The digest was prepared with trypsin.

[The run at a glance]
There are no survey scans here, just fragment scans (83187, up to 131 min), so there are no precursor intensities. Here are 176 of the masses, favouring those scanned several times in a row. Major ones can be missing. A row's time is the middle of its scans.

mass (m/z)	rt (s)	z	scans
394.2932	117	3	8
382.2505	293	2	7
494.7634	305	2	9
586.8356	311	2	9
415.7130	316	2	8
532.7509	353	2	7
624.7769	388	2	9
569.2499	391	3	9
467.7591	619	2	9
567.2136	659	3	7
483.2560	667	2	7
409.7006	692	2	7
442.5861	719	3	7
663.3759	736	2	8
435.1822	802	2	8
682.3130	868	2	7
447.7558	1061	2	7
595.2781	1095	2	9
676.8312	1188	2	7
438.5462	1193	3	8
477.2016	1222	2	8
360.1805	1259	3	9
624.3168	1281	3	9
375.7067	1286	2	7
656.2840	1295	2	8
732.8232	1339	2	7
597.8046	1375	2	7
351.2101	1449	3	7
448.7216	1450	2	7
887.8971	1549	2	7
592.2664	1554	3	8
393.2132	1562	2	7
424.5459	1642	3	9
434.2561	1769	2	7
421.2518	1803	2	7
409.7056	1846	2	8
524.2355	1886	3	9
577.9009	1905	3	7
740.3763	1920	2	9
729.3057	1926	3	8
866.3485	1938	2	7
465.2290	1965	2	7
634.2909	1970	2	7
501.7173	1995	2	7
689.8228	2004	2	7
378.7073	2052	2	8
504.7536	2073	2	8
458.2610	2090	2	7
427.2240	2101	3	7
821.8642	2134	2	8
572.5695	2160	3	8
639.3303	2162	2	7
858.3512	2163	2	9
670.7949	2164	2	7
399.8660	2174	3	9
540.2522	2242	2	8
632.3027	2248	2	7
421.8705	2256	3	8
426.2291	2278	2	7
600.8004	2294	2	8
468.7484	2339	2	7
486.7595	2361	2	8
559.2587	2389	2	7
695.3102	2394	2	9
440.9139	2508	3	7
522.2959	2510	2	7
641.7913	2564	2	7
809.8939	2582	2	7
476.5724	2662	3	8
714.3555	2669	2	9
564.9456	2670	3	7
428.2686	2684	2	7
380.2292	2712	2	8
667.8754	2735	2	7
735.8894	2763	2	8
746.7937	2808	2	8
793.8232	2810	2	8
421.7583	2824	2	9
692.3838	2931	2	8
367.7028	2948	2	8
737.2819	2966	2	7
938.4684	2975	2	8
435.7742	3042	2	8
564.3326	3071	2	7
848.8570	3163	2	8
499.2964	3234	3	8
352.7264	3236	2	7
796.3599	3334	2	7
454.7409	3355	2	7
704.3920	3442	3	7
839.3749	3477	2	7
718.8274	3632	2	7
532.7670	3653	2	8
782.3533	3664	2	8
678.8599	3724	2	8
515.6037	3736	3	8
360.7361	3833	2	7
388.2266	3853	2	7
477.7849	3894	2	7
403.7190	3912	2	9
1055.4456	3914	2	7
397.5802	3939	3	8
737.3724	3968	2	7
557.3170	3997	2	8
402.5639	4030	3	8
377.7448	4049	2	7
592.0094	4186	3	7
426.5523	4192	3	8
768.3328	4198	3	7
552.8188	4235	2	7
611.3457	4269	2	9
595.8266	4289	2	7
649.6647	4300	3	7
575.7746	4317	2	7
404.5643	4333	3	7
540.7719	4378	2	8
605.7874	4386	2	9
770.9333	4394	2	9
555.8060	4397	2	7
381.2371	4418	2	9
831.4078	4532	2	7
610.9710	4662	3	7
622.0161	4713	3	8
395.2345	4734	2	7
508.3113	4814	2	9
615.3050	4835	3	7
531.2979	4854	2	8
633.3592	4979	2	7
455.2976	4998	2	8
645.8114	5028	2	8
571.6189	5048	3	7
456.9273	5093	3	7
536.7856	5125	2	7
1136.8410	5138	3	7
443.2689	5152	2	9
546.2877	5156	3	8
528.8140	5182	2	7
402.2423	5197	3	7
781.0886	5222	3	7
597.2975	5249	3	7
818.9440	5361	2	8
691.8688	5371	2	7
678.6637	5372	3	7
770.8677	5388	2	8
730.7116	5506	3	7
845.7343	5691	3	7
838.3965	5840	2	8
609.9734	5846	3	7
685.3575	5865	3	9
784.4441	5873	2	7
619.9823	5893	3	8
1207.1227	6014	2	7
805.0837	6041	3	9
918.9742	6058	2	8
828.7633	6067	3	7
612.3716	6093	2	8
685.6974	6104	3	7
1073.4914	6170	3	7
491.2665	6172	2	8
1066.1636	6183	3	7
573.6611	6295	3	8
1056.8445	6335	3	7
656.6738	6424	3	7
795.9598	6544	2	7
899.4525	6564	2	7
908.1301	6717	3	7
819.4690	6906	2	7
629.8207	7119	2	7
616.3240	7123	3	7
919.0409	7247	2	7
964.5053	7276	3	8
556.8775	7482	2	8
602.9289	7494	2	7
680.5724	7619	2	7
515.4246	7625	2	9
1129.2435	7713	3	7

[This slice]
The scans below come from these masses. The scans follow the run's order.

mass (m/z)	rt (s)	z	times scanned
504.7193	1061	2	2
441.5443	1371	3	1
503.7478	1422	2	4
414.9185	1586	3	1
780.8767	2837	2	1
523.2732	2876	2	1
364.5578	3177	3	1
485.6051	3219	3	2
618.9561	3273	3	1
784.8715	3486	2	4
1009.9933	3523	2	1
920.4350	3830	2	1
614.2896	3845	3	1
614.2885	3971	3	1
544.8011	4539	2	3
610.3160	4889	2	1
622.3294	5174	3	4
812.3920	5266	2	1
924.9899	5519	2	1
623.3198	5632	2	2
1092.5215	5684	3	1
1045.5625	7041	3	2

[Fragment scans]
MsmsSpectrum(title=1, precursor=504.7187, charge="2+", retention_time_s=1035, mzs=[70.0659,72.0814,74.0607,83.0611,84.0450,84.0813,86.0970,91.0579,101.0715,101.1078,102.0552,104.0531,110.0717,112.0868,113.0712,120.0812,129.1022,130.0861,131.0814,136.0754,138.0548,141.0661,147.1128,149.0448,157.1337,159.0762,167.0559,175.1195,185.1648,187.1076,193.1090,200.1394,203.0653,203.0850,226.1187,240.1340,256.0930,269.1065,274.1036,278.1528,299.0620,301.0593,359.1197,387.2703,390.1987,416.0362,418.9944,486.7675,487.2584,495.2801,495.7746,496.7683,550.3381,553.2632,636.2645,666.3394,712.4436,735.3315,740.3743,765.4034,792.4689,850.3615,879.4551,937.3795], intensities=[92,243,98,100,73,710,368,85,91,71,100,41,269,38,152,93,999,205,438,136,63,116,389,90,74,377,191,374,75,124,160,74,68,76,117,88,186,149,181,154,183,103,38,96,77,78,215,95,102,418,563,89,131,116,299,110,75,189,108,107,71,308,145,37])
Likeliest peptide: ASDVNDEMK
Estimated confidence: confident, 99%
Explained peaks: 147.11 (y1), 278.15 (y2), 636.26 (y5), 735.33 (y6), 850.36 (y7), 159.08 (b2), 274.10 (b3), 129.10 (y1-H2O), 130.09 (y1-NH3), 141.07 (b2-H2O), 256.09 (b3-H2O), 131.08 (a2), 359.12 (int. NDE), 72.08 (immonium V), 84.05 (immonium E-H2O), 84.08 (immonium K-NH3), 101.11 (immonium K), 102.06 (immonium E), 104.05 (immonium M)

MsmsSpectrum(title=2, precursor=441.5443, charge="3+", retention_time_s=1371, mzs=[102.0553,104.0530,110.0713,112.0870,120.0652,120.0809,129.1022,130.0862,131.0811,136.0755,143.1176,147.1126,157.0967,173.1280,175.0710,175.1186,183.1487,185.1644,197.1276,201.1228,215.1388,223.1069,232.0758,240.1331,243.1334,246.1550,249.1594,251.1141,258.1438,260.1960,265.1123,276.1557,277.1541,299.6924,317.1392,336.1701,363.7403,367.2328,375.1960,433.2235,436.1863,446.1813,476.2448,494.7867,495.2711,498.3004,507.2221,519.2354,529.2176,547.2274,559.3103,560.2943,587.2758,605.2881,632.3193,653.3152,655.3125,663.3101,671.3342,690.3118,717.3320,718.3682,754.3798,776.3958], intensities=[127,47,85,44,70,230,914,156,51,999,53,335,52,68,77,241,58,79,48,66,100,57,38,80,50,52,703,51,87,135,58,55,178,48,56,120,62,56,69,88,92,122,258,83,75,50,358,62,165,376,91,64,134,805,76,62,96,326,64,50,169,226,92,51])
Likeliest peptide: RC[Carbamidomethyl]ETLGVAC[Carbamidomethyl]EK
Estimated confidence: confident, 99%
Explained peaks: 147.11 (y1), 276.16 (y2), 436.19 (y3), 507.22 (y4), 663.31 (y6), 776.40 (y7), 317.14 (b2), 446.18 (b3), 547.23 (b4), 717.33 (b6), 129.10 (y1-H2O), 130.09 (y1-NH3), 258.14 (y2-H2O), 529.22 (b4-H2O), 265.11 (b4-H2O++), 519.24 (a4), 102.06 (immonium E), 112.09 (immonium R-NH3)

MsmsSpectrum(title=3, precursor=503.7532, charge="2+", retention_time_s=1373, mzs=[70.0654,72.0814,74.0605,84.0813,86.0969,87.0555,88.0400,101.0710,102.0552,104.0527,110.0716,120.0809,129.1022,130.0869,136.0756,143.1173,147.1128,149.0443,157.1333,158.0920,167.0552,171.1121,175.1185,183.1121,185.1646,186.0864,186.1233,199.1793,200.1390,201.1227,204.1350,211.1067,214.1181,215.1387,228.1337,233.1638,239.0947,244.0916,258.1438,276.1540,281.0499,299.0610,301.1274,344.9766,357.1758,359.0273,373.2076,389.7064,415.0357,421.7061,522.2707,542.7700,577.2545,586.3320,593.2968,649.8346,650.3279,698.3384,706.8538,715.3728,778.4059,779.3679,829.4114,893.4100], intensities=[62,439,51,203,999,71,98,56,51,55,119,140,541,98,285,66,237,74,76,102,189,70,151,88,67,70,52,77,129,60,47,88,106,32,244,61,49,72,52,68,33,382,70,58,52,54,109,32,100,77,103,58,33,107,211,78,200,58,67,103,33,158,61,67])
Likeliest peptide: INEGASM[Oxidation]IR
Estimated confidence: confident, 99%
Explained peaks: 175.12 (y1), 522.27 (y4), 650.33 (y6), 779.37 (y7), 893.41 (y8), 228.13 (b2), 357.18 (b3), 158.09 (y1-NH3), 586.33 (y6-CH4SO), 715.37 (y7-CH4SO), 829.41 (y8-CH4SO), 211.11 (b2-NH3), 200.14 (a2), 86.10 (immonium L/I), 87.06 (immonium N), 102.06 (immonium E), 104.05 (immonium M)

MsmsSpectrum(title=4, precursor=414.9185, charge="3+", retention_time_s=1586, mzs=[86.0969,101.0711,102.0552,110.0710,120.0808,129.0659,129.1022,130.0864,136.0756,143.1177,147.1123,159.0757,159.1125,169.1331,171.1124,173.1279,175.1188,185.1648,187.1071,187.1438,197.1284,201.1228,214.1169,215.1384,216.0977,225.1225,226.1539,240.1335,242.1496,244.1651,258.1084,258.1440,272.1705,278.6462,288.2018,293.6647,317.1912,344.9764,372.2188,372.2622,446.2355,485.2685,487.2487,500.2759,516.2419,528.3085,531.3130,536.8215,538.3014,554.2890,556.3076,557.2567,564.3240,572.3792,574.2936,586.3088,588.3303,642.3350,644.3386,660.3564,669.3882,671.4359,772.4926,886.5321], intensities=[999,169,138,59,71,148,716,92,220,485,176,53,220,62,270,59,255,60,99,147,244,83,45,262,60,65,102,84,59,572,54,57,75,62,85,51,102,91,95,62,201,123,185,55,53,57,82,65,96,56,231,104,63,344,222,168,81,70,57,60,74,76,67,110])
Likeliest peptide: VASVNTVTVKPK
Estimated confidence: confident, 99%
Explained peaks: 147.11 (y1), 244.17 (y2), 372.26 (y3), 572.38 (y5), 671.44 (y6), 772.49 (y7), 886.53 (y8), 536.82 (y10++), 171.11 (b2), 258.14 (b3), 129.10 (y1-H2O), 130.09 (y1-NH3), 226.15 (y2-H2O), 528.31 (y10-NH3++), 240.13 (b3-H2O), 554.29 (b6-H2O), 143.12 (a2)

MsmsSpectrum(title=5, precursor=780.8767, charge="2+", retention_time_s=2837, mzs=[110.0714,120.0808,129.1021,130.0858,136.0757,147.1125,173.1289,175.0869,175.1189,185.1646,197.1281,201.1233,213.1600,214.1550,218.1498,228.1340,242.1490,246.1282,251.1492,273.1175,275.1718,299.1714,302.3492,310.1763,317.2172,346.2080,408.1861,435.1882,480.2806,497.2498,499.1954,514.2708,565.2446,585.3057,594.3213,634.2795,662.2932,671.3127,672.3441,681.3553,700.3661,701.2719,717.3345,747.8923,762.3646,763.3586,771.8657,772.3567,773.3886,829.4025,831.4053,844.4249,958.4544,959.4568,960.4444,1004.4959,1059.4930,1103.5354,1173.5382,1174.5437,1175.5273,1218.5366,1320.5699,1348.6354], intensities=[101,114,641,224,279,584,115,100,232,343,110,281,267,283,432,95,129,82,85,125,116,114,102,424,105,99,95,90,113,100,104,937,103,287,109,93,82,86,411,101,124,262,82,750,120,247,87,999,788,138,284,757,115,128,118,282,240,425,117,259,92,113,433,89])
Likeliest peptide: LSGQNTEEGYAVYK isolated at M+2
Estimated confidence: confident, 98%
Explained peaks: 147.11 (y1), 310.18 (y2), 480.28 (y4), 700.37 (y6), 829.40 (y7), 958.45 (y8), 1059.49 (y9), 1173.54 (y10), 201.12 (b2), 129.10 (y1-H2O), 130.09 (y1-NH3), 173.13 (a2), 136.08 (immonium Y), 959.46 (y8 13C), 1174.54 (y10 13C)

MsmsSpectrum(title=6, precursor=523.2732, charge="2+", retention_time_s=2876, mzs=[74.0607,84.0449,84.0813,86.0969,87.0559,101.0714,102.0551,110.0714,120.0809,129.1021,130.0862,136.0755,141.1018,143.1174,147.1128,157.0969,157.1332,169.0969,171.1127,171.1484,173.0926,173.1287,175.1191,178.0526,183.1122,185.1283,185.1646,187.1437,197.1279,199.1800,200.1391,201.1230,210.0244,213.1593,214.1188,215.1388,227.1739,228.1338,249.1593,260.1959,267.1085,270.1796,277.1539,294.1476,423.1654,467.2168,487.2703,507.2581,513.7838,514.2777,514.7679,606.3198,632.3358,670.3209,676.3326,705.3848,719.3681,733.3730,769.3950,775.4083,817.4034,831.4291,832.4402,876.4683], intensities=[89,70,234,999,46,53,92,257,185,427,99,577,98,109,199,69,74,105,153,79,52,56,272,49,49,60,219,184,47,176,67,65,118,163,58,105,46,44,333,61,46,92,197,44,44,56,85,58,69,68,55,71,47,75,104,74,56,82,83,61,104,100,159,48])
Likeliest peptide: YLVYAAAM[Oxidation]K
Estimated confidence: confident, 99%
Explained peaks: 147.11 (y1), 294.15 (y2), 507.26 (y5), 670.32 (y6), 769.40 (y7), 277.15 (b2), 129.10 (y1-H2O), 130.09 (y1-NH3), 606.32 (y6-CH4SO), 249.16 (a2), 214.12 (int. AAA), 84.08 (immonium K-NH3), 86.10 (immonium L/I), 136.08 (immonium Y)

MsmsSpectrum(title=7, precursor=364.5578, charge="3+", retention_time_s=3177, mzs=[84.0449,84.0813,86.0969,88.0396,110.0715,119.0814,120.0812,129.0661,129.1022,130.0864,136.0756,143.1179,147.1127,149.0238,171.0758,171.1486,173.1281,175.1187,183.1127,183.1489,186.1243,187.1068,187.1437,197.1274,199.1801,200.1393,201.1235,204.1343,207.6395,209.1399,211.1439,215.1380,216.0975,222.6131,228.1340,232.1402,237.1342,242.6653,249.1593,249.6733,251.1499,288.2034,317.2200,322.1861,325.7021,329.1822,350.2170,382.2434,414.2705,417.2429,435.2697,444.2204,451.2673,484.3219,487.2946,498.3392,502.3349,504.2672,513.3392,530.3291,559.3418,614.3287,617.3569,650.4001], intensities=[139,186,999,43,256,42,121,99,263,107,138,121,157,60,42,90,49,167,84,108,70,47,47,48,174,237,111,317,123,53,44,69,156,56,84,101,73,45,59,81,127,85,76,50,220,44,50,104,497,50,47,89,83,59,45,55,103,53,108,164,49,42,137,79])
Likeliest peptide: TNIIHVPIGK
Estimated confidence: confident, 99%
Explained peaks: 147.11 (y1), 204.13 (y2), 317.22 (y3), 414.27 (y4), 207.64 (y4++), 513.34 (y5), 650.40 (y6), 325.70 (y6++), 382.24 (y7++), 216.10 (b2), 329.18 (b3), 129.10 (y1-H2O), 130.09 (y1-NH3), 186.12 (y2-H2O), 187.11 (y2-NH3), 487.29 (y9-NH3++), 183.15 (int. PI-CO), 197.13 (int. VP), 200.14 (int. NI-CO), 209.14 (int. HV-CO), 211.14 (int. PI), 228.13 (int. NI), 237.13 (int. HV), 251.15 (int. IH), 350.22 (int. IHV), 84.08 (immonium K-NH3), 86.10 (immonium L/I), 110.07 (immonium H)

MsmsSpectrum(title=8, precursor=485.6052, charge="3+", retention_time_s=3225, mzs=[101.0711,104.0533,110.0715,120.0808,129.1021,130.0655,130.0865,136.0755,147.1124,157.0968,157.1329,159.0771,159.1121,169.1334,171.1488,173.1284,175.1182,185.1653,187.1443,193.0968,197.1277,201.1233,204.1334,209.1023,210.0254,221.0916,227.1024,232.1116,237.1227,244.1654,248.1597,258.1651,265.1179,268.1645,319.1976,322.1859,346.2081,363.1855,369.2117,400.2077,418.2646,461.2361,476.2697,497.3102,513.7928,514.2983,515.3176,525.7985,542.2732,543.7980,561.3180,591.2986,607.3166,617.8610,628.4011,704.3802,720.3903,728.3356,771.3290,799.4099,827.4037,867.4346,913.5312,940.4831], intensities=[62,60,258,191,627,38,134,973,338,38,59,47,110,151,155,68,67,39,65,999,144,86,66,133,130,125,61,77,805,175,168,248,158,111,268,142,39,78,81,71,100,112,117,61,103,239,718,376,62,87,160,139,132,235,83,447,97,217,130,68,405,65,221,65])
Likeliest peptide: GYIAHGEVLPVATK
Estimated confidence: confident, 99%
Explained peaks: 147.11 (y1), 248.16 (y2), 319.20 (y3), 418.26 (y4), 515.32 (y5), 258.17 (y5++), 628.40 (y6), 913.53 (y9), 525.80 (y10++), 561.32 (y11++), 617.86 (y12++), 221.09 (b2), 542.27 (b5), 728.34 (b7), 827.40 (b8), 940.48 (b9), 129.10 (y1-H2O), 130.09 (y1-NH3), 201.12 (y4-NH3++), 497.31 (y5-H2O), 193.10 (a2), 799.41 (a8), 169.13 (int. PV-CO), 197.13 (int. PV), 209.10 (int. AH), 268.16 (int. PVA), 322.19 (int. IAH), 369.21 (int. PVAT), 110.07 (immonium H), 136.08 (immonium Y)

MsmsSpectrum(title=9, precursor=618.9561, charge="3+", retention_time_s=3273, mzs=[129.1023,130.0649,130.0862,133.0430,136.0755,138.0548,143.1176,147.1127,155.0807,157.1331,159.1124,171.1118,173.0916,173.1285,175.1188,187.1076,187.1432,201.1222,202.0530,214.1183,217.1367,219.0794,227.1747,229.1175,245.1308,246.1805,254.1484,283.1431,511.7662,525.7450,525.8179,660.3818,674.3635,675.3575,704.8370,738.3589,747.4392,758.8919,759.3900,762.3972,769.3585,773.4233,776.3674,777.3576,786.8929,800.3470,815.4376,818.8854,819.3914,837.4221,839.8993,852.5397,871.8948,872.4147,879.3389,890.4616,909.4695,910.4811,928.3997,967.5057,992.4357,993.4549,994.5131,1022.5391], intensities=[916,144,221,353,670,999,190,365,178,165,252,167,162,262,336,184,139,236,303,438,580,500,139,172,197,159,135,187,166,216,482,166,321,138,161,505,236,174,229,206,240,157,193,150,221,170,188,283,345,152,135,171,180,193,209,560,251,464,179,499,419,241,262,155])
Likeliest peptide: AM[Oxidation]VEAAYEHVGPVYM[Oxidation]R
Estimated confidence: probable, 90%
Explained peaks: 175.12 (y1), 738.36 (y6), 837.42 (y7), 704.84 (y12++), 769.36 (y13++), 818.89 (y14++), 219.08 (b2), 674.36 (y6-CH4SO), 773.42 (y7-CH4SO), 910.48 (y8-CH4SO), 786.89 (y14-CH4SO++), 155.08 (b2-CH4SO), 254.15 (b3-CH4SO), 136.08 (immonium Y), 819.39 (y14++ 13C)

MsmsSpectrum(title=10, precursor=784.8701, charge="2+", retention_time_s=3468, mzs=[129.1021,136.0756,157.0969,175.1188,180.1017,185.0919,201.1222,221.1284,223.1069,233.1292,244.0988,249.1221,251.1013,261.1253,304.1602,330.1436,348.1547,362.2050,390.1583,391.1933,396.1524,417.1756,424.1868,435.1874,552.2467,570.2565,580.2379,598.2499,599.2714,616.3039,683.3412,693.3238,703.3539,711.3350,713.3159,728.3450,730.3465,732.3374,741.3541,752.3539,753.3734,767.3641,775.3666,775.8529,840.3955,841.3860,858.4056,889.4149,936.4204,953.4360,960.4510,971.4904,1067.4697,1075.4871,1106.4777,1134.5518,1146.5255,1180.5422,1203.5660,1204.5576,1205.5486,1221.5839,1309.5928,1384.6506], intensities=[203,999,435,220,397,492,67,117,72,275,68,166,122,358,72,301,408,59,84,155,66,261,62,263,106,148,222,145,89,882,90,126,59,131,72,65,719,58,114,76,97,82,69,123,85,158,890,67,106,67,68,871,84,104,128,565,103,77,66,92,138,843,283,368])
Likeliest peptide: SPYSYLQNPQSER
Estimated confidence: confident, 99%
Explained peaks: 175.12 (y1), 304.16 (y2), 391.19 (y3), 616.30 (y5), 730.35 (y6), 858.41 (y7), 971.49 (y8), 1134.55 (y9), 1221.58 (y10), 1384.65 (y11), 741.35 (y12++), 185.09 (b2), 348.15 (b3), 435.19 (b4), 598.25 (b5), 711.34 (b6), 953.44 (b8), 713.32 (y6-NH3), 840.40 (y7-H2O), 841.39 (y7-NH3), 1203.57 (y10-H2O), 1204.56 (y10-NH3), 330.14 (b3-H2O), 417.18 (b4-H2O), 580.24 (b5-H2O), 693.32 (b6-H2O), 157.10 (a2), 570.26 (a5), 683.34 (a6), 223.11 (int. YS-CO), 251.10 (int. YS), 136.08 (immonium Y)
Apparently also in the isolation window: IM[Oxidation]YADADAAELNEK [z=2] - 261.13 (b2), 424.19 (b3), 1075.49 (y10), 1146.53 (y11), 1309.59 (y12)

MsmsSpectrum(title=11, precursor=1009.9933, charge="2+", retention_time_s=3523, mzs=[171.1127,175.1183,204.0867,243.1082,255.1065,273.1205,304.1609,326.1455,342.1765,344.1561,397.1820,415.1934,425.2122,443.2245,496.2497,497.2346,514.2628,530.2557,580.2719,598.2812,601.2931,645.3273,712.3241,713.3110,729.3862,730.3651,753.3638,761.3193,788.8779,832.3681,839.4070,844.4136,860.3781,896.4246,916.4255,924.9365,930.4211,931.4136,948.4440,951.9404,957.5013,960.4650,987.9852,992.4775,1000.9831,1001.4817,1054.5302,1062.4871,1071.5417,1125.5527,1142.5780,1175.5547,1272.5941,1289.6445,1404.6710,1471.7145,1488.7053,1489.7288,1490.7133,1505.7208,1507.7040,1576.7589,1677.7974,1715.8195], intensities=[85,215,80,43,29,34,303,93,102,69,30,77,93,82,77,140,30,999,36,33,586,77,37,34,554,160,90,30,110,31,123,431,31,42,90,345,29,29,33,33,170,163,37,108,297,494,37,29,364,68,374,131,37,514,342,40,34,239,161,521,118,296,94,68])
Likeliest peptide: VAGNTATDFANIDKAPEER
Estimated confidence: confident, 99%
Explained peaks: 175.12 (y1), 304.16 (y2), 530.26 (y4), 601.29 (y5), 729.39 (y6), 844.41 (y7), 957.50 (y8), 1071.54 (y9), 1142.58 (y10), 1289.64 (y11), 645.33 (y11++), 1404.67 (y12), 1505.72 (y13), 753.36 (y13++), 1576.76 (y14), 788.88 (y14++), 1677.80 (y15), 839.41 (y15++), 896.42 (y16++), 924.94 (y17++), 960.47 (y18++), 171.11 (b2), 342.18 (b4), 443.22 (b5), 514.26 (b6), 948.44 (b10), 1062.49 (b11), 1489.73 (b15), 1715.82 (b17), 415.19 (y3-H2O), 1125.55 (y10-NH3), 1488.71 (y13-NH3), 916.43 (y17-NH3++), 951.94 (y18-NH3++), 425.21 (b5-H2O), 496.25 (b6-H2O), 497.23 (b6-NH3), 598.28 (b7-NH3), 712.32 (b8-H2O), 713.31 (b8-NH3), 860.38 (b9-NH3), 930.42 (b10-H2O), 931.41 (b10-NH3), 1272.59 (b13-H2O), 1471.71 (b15-H2O), 1000.98 (p-H2O++), 1001.48 (p-NH3++), 243.11 (int. AGN), 255.11 (int. GNT-H2O), 273.12 (int. GNT), 344.16 (int. AGNT)

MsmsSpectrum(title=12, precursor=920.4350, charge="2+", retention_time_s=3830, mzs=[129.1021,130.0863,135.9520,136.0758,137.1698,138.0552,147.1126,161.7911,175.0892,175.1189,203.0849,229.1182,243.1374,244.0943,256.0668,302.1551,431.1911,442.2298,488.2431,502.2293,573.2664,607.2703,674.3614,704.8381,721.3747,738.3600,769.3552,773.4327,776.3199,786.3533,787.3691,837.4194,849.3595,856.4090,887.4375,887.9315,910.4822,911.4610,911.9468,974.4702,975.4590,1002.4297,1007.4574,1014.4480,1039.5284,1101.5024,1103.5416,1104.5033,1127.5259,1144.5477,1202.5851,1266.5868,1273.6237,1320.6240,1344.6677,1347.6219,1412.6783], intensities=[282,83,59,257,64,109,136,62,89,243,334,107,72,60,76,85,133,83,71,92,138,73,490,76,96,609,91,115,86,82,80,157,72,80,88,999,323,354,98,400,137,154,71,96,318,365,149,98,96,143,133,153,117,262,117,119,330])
Likeliest peptide: AMVEAAYEHVGPVYM[Oxidation]R isolated at M+1
Estimated confidence: probable, 90%
Other contenders: AMVEAAYEHVGP[Oxidation]VYMR isolated at M+1 (unlikely, 5%)
These differ only in where the modification sits.
Explained peaks for the first candidate: 175.12 (y1), 738.36 (y6), 837.42 (y7), 974.47 (y8), 1103.54 (y9), 1266.59 (y10), 704.84 (y12++), 769.36 (y13++), 203.08 (b2), 302.16 (b3), 431.19 (b4), 502.23 (b5), 573.27 (b6), 1002.43 (b9), 1101.50 (b10), 674.36 (y6-CH4SO), 910.48 (y8-CH4SO), 1039.53 (y9-CH4SO), 1202.59 (y10-CH4SO), 1273.62 (y11-CH4SO), 1320.62 (y11-NH3), 1344.67 (y12-CH4SO), 175.09 (a2), 887.93 (p-CH4SO++), 136.08 (immonium Y)

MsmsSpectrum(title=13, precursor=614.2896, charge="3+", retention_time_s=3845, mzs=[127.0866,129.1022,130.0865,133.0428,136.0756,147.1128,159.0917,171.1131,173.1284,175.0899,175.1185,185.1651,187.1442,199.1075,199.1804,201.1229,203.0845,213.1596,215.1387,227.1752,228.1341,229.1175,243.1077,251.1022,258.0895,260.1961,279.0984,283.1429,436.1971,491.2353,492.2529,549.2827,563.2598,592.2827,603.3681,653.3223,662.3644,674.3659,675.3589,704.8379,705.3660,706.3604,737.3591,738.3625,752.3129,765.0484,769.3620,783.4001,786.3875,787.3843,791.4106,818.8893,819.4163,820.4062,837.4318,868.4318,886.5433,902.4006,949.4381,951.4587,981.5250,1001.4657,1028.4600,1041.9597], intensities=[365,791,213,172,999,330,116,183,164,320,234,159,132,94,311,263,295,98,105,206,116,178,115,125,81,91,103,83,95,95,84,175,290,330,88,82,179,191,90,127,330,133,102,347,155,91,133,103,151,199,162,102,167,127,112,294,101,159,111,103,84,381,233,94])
Likeliest peptide: AMVEAAYEHVGPVYM[Oxidation]R isolated at M+2
Estimated confidence: likely, 70%
Explained peaks: 175.12 (y1), 243.11 (y3++), 738.36 (y6), 837.43 (y7), 704.84 (y12++), 769.36 (y13++), 818.89 (y14++), 203.08 (b2), 674.37 (y6-CH4SO), 820.41 (y7-NH3), 737.36 (y13-CH4SO++), 175.09 (a2), 136.08 (immonium Y)

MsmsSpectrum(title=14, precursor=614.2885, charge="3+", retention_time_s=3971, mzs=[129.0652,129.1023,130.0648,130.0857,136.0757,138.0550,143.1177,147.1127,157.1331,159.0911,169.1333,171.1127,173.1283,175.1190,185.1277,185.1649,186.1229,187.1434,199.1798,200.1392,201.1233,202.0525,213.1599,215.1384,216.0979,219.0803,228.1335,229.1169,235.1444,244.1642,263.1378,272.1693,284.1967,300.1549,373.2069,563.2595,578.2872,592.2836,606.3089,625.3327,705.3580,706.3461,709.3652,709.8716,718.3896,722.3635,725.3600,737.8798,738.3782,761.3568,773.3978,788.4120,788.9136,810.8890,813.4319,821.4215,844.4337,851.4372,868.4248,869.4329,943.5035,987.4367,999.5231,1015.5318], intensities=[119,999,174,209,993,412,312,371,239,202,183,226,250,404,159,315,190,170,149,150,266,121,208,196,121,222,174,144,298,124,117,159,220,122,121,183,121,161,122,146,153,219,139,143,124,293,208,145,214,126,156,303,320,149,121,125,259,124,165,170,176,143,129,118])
Likeliest peptide: AM[Oxidation]VEAAYEHVGPVYMR isolated at M+2
Estimated confidence: possible, 45%
Explained peaks: 175.12 (y1), 722.36 (y6), 821.42 (y7), 761.36 (y13++), 810.89 (y14++), 219.08 (b2), 136.08 (immonium Y)

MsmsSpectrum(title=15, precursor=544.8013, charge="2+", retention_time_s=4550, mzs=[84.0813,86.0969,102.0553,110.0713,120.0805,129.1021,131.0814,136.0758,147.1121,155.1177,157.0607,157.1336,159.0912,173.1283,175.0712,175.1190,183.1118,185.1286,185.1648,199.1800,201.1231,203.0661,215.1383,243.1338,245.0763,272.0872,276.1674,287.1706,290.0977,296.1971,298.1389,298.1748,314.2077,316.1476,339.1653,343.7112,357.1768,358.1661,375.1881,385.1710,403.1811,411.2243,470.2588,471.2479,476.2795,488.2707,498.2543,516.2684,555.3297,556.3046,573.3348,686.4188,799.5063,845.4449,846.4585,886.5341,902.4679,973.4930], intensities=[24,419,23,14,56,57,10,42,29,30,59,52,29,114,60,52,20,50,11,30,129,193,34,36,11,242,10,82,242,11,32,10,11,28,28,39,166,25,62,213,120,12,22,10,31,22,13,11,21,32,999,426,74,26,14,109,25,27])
Likeliest peptide: SDSILPSITR
Estimated confidence: confident, 99%
Explained peaks: 175.12 (y1), 276.17 (y2), 476.28 (y4), 573.33 (y5), 287.17 (y5++), 686.42 (y6), 343.71 (y6++), 799.51 (y7), 886.53 (y8), 203.07 (b2), 290.10 (b3), 403.18 (b4), 516.27 (b5), 555.33 (y5-H2O), 556.30 (y5-NH3), 272.09 (b3-H2O), 385.17 (b4-H2O), 498.25 (b5-H2O), 175.07 (a2), 375.19 (a4), 488.27 (a5), 173.13 (int. SI-CO), 183.11 (int. SI-H2O), 201.12 (int. SI), 215.14 (int. IT), 296.20 (int. SIL-H2O), 298.14 (int. DSI-H2O), 298.17 (int. LPS), 314.21 (int. SIL), 316.15 (int. DSI), 86.10 (immonium L/I)

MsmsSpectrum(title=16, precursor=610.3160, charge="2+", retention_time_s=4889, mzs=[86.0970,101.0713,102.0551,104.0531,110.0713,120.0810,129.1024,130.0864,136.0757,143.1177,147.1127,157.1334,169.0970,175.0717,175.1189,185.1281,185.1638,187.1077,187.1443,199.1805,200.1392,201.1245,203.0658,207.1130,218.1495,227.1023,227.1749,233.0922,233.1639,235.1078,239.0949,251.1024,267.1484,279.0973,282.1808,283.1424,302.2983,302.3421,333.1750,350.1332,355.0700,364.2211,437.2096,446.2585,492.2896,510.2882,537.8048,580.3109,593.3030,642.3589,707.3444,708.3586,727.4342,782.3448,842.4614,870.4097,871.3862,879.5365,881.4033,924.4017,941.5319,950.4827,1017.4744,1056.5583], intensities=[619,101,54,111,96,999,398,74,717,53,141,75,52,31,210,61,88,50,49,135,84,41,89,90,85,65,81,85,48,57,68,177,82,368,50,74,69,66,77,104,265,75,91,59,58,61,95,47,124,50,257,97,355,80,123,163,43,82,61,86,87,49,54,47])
Likeliest peptide: YDVDPALLDAK
Estimated confidence: confident, 99%
Explained peaks: 147.11 (y1), 218.15 (y2), 333.18 (y3), 446.26 (y4), 727.43 (y7), 364.22 (y7++), 842.46 (y8), 941.53 (y9), 1056.56 (y10), 279.10 (b2), 129.10 (y1-H2O), 130.09 (y1-NH3), 200.14 (y2-H2O), 201.12 (y2-NH3), 251.10 (a2), 282.18 (int. PAL), 510.29 (int. PALLD), 86.10 (immonium L/I), 136.08 (immonium Y)

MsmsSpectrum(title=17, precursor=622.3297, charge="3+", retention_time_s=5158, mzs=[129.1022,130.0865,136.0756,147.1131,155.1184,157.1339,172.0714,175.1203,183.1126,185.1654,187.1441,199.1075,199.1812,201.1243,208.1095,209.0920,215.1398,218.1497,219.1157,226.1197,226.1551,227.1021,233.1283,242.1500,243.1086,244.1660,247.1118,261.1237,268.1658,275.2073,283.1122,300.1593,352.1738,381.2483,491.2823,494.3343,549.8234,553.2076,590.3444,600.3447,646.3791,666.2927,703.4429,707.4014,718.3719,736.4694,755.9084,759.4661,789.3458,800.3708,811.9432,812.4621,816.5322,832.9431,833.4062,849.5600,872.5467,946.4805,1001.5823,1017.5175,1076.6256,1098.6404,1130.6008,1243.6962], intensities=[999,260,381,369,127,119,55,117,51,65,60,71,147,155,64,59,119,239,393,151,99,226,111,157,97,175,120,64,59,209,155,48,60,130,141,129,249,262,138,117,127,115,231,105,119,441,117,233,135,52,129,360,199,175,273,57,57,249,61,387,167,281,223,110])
Likeliest peptide: M[Oxidation]VADLENPYILVTDKK
Estimated confidence: confident, 99%
Explained peaks: 147.11 (y1), 275.21 (y2), 491.28 (y4), 590.34 (y5), 703.44 (y6), 816.53 (y7), 1076.63 (y9), 247.11 (b2), 789.35 (b7), 129.10 (y1-H2O), 130.09 (y1-NH3), 183.11 (b2-CH4SO), 219.12 (a2), 136.08 (immonium Y)
Apparently also in the isolation window: KNPLGLIIALDENKEAK [z=3] - 218.15 (y2), 718.37 (y6), 736.47 (b7), 833.41 (y7), 849.56 (b8), 946.48 (y8), 1017.52 (y9), 1130.60 (y10), 1243.70 (y11)

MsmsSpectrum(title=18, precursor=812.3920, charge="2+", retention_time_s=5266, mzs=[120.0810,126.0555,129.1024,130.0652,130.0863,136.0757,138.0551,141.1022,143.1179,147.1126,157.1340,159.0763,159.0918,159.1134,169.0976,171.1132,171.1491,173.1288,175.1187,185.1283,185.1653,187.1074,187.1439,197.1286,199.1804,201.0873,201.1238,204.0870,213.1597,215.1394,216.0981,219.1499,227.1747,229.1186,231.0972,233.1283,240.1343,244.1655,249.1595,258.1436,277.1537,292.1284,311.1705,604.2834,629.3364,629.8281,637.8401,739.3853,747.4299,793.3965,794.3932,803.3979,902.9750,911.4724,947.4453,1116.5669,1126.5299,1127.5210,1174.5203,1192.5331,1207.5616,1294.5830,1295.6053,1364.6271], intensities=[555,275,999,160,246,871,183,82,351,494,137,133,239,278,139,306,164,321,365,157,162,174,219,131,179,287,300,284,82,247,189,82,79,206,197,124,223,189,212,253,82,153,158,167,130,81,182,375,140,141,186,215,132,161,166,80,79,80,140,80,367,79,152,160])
Likeliest peptide: AVSASPYGEWDALEK isolated at M+1
Estimated confidence: probable, 85%
Explained peaks: 147.11 (y1), 947.45 (y8), 1207.56 (y10), 604.28 (y10++), 1294.58 (y11), 171.11 (b2), 258.14 (b3), 129.10 (y1-H2O), 130.09 (y1-NH3), 240.13 (b3-H2O), 311.17 (b4-H2O), 143.12 (a2), 136.08 (immonium Y), 159.09 (immonium W)

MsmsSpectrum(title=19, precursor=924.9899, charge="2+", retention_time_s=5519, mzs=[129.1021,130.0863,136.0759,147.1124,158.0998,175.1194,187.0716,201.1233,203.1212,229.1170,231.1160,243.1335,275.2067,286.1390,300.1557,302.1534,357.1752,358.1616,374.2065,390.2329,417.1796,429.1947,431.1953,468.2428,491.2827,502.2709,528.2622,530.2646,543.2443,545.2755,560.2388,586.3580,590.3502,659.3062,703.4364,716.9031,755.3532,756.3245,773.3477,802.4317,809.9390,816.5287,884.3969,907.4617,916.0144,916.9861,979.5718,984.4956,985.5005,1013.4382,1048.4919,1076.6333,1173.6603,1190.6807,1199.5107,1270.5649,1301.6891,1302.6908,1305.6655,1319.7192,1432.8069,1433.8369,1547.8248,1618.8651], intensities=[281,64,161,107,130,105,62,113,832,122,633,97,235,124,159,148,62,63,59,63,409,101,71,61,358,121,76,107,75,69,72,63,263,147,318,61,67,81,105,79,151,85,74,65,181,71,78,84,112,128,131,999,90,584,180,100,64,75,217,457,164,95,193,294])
Relative to scan 17, this peptide measures about 16.00 Da lighter. The peaks in common include that scan's y1, y2, y4, y5, y6 and y9. Moved by the same mass: scan 17's b2 to 231.12, b7 to 773.35.
Likeliest peptide: MVADLENPYILVTDKK
Estimated confidence: confident, 99%
Explained peaks: 147.11 (y1), 275.21 (y2), 390.23 (y3), 491.28 (y4), 590.35 (y5), 703.44 (y6), 979.57 (y8), 1076.63 (y9), 1190.68 (y10), 1319.72 (y11), 1432.81 (y12), 716.90 (y12++), 1547.82 (y13), 1618.87 (y14), 809.94 (y14++), 231.12 (b2), 302.15 (b3), 417.18 (b4), 530.26 (b5), 659.31 (b6), 773.35 (b7), 129.10 (y1-H2O), 130.09 (y1-NH3), 1173.66 (y10-NH3), 1302.69 (y11-NH3), 756.32 (b7-NH3), 203.12 (a2), 502.27 (a5), 187.07 (int. AD), 201.12 (int. VT), 229.12 (int. DL), 243.13 (int. LE), 286.14 (int. VAD), 300.16 (int. ADL), 357.18 (int. LEN), 358.16 (int. DLE), 374.21 (int. PYI), 429.19 (int. ADLE), 586.36 (int. PYILV), 136.08 (immonium Y)

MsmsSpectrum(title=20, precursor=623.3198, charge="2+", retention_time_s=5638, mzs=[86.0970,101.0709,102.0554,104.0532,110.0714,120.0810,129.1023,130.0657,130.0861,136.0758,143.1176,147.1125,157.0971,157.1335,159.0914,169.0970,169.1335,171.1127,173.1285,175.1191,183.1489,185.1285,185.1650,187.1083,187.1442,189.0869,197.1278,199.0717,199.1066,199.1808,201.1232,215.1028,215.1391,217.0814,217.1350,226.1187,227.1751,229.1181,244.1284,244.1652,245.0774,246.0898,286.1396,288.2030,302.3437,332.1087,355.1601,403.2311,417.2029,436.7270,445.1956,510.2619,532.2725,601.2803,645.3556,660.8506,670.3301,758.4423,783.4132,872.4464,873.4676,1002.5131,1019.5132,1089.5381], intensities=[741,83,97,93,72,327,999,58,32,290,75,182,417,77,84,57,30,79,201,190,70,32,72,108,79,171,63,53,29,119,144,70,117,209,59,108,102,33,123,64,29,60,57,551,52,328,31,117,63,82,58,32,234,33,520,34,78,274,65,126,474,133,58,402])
Likeliest peptide: GVSEDILEDLR
Estimated confidence: possible, 50%
Other contenders: GVSEDIIEDLR (possible, 50%)
Mass alone cannot separate the I and L versions.
Explained peaks for the first candidate: 175.12 (y1), 288.20 (y2), 403.23 (y3), 532.27 (y4), 645.36 (y5), 758.44 (y6), 873.47 (y7), 1002.51 (y8), 1089.54 (y9), 157.10 (b2), 244.13 (b3), 601.28 (b6), 226.12 (b3-H2O), 355.16 (b4-H2O), 129.10 (a2), 169.10 (int. VS-H2O), 187.11 (int. VS), 189.09 (int. SE-CO), 199.07 (int. SE-H2O), 199.18 (int. IL-CO), 201.12 (int. DI-CO), 217.08 (int. SE), 227.18 (int. IL), 229.12 (int. DI), 245.08 (int. ED), 332.11 (int. SED), 445.20 (int. SEDI), 86.10 (immonium L/I), 102.06 (immonium E)

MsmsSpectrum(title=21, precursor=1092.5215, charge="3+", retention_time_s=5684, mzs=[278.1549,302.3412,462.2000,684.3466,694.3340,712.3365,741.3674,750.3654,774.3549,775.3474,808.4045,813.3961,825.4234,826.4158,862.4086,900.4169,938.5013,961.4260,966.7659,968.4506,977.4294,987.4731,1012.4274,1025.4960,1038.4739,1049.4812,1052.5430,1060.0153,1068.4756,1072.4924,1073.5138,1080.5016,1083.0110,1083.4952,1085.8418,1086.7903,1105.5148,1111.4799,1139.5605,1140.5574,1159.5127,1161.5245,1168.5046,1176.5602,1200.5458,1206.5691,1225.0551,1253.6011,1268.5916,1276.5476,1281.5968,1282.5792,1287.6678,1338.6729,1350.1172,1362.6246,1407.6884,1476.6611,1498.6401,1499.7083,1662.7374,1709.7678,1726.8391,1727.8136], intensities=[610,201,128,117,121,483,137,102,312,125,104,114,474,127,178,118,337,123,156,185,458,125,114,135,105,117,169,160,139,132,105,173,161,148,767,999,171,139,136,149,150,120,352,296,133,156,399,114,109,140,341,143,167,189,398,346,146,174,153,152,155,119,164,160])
Likeliest peptide: EAGGFLHLINSGAAC[Carbamidomethyl]LDANGEAKDENGNAVMK isolated at M+2
Estimated confidence: confident, 99%
Explained peaks: 278.15 (y2), 862.41 (y8), 977.43 (y9), 1105.51 (y10), 1176.56 (y11), 1362.62 (y13), 1476.66 (y14), 774.35 (y15++), 1662.74 (y16), 1111.48 (y22++), 1168.50 (y23++), 1225.06 (y24++), 1281.60 (y25++), 1350.12 (y26++), 462.20 (b5), 712.34 (b7), 825.42 (b8), 938.50 (b9), 1052.54 (b10), 1139.56 (b11), 1338.67 (b14), 1726.84 (b17), 1049.48 (b21++), 1206.57 (b24++), 1159.51 (y23-H2O++), 1499.71 (y29-H2O++), 694.33 (b7-H2O), 1709.77 (b17-NH3), 1140.56 (b23-NH3++), 684.35 (a7), 1085.84 (p-H2O+++)

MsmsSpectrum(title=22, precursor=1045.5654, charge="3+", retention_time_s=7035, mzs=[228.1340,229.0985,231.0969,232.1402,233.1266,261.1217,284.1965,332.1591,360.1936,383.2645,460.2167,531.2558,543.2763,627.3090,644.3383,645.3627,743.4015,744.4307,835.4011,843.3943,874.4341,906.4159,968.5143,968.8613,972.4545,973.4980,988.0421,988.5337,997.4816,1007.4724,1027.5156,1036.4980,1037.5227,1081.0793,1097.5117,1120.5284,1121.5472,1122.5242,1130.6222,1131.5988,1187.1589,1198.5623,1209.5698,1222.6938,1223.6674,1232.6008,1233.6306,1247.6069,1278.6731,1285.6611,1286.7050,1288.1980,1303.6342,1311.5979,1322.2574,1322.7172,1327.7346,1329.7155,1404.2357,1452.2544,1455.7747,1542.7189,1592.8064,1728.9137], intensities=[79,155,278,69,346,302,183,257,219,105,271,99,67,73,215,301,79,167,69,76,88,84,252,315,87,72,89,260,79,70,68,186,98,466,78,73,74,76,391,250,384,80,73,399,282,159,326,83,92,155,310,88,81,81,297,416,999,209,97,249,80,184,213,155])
Likeliest peptide: TEPYAQALVSVINEYKPEIMLVGATAIGR isolated at M+1
Estimated confidence: probable, 90%
Explained peaks: 232.14 (y2), 645.36 (y7), 744.43 (y8), 1327.73 (y13), 988.04 (y18++), 1081.08 (y20++), 1130.62 (y21++), 1187.16 (y22++), 1222.69 (y23++), 1286.71 (y24++), 231.10 (b2), 874.43 (b8), 973.50 (b9), 228.13 (int. VGA), 284.20 (int. ALV), 332.16 (int. PYA), 460.22 (int. PYAQ), 531.26 (int. PYAQA), 644.34 (int. PYAQAL)

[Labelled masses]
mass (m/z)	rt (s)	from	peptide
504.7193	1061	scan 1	ASDVNDEMK
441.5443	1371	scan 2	RC[Carbamidomethyl]ETLGVAC[Carbamidomethyl]EK
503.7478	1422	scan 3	INEGASM[Oxidation]IR
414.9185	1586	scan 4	VASVNTVTVKPK
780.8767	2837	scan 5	LSGQNTEEGYAVYK isolated at M+2
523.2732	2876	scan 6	YLVYAAAM[Oxidation]K
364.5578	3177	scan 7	TNIIHVPIGK
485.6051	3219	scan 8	GYIAHGEVLPVATK
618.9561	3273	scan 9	AM[Oxidation]VEAAYEHVGPVYM[Oxidation]R
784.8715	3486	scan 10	SPYSYLQNPQSER
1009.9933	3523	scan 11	VAGNTATDFANIDKAPEER
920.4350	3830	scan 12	AMVEAAYEHVGPVYM[Oxidation]R isolated at M+1 (site uncertain)
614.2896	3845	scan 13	AMVEAAYEHVGPVYM[Oxidation]R isolated at M+2 (uncertain)
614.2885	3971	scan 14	AM[Oxidation]VEAAYEHVGPVYMR isolated at M+2 (only a guess)
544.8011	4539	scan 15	SDSILPSITR
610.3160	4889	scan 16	YDVDPALLDAK
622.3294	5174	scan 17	M[Oxidation]VADLENPYILVTDKK
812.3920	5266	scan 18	AVSASPYGEWDALEK isolated at M+1
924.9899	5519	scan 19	MVADLENPYILVTDKK
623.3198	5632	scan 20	GVSEDILEDLR (I or L uncertain)
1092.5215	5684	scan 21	EAGGFLHLINSGAAC[Carbamidomethyl]LDANGEAKDENGNAVMK isolated at M+2
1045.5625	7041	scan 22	TEPYAQALVSVINEYKPEIMLVGATAIGR isolated at M+1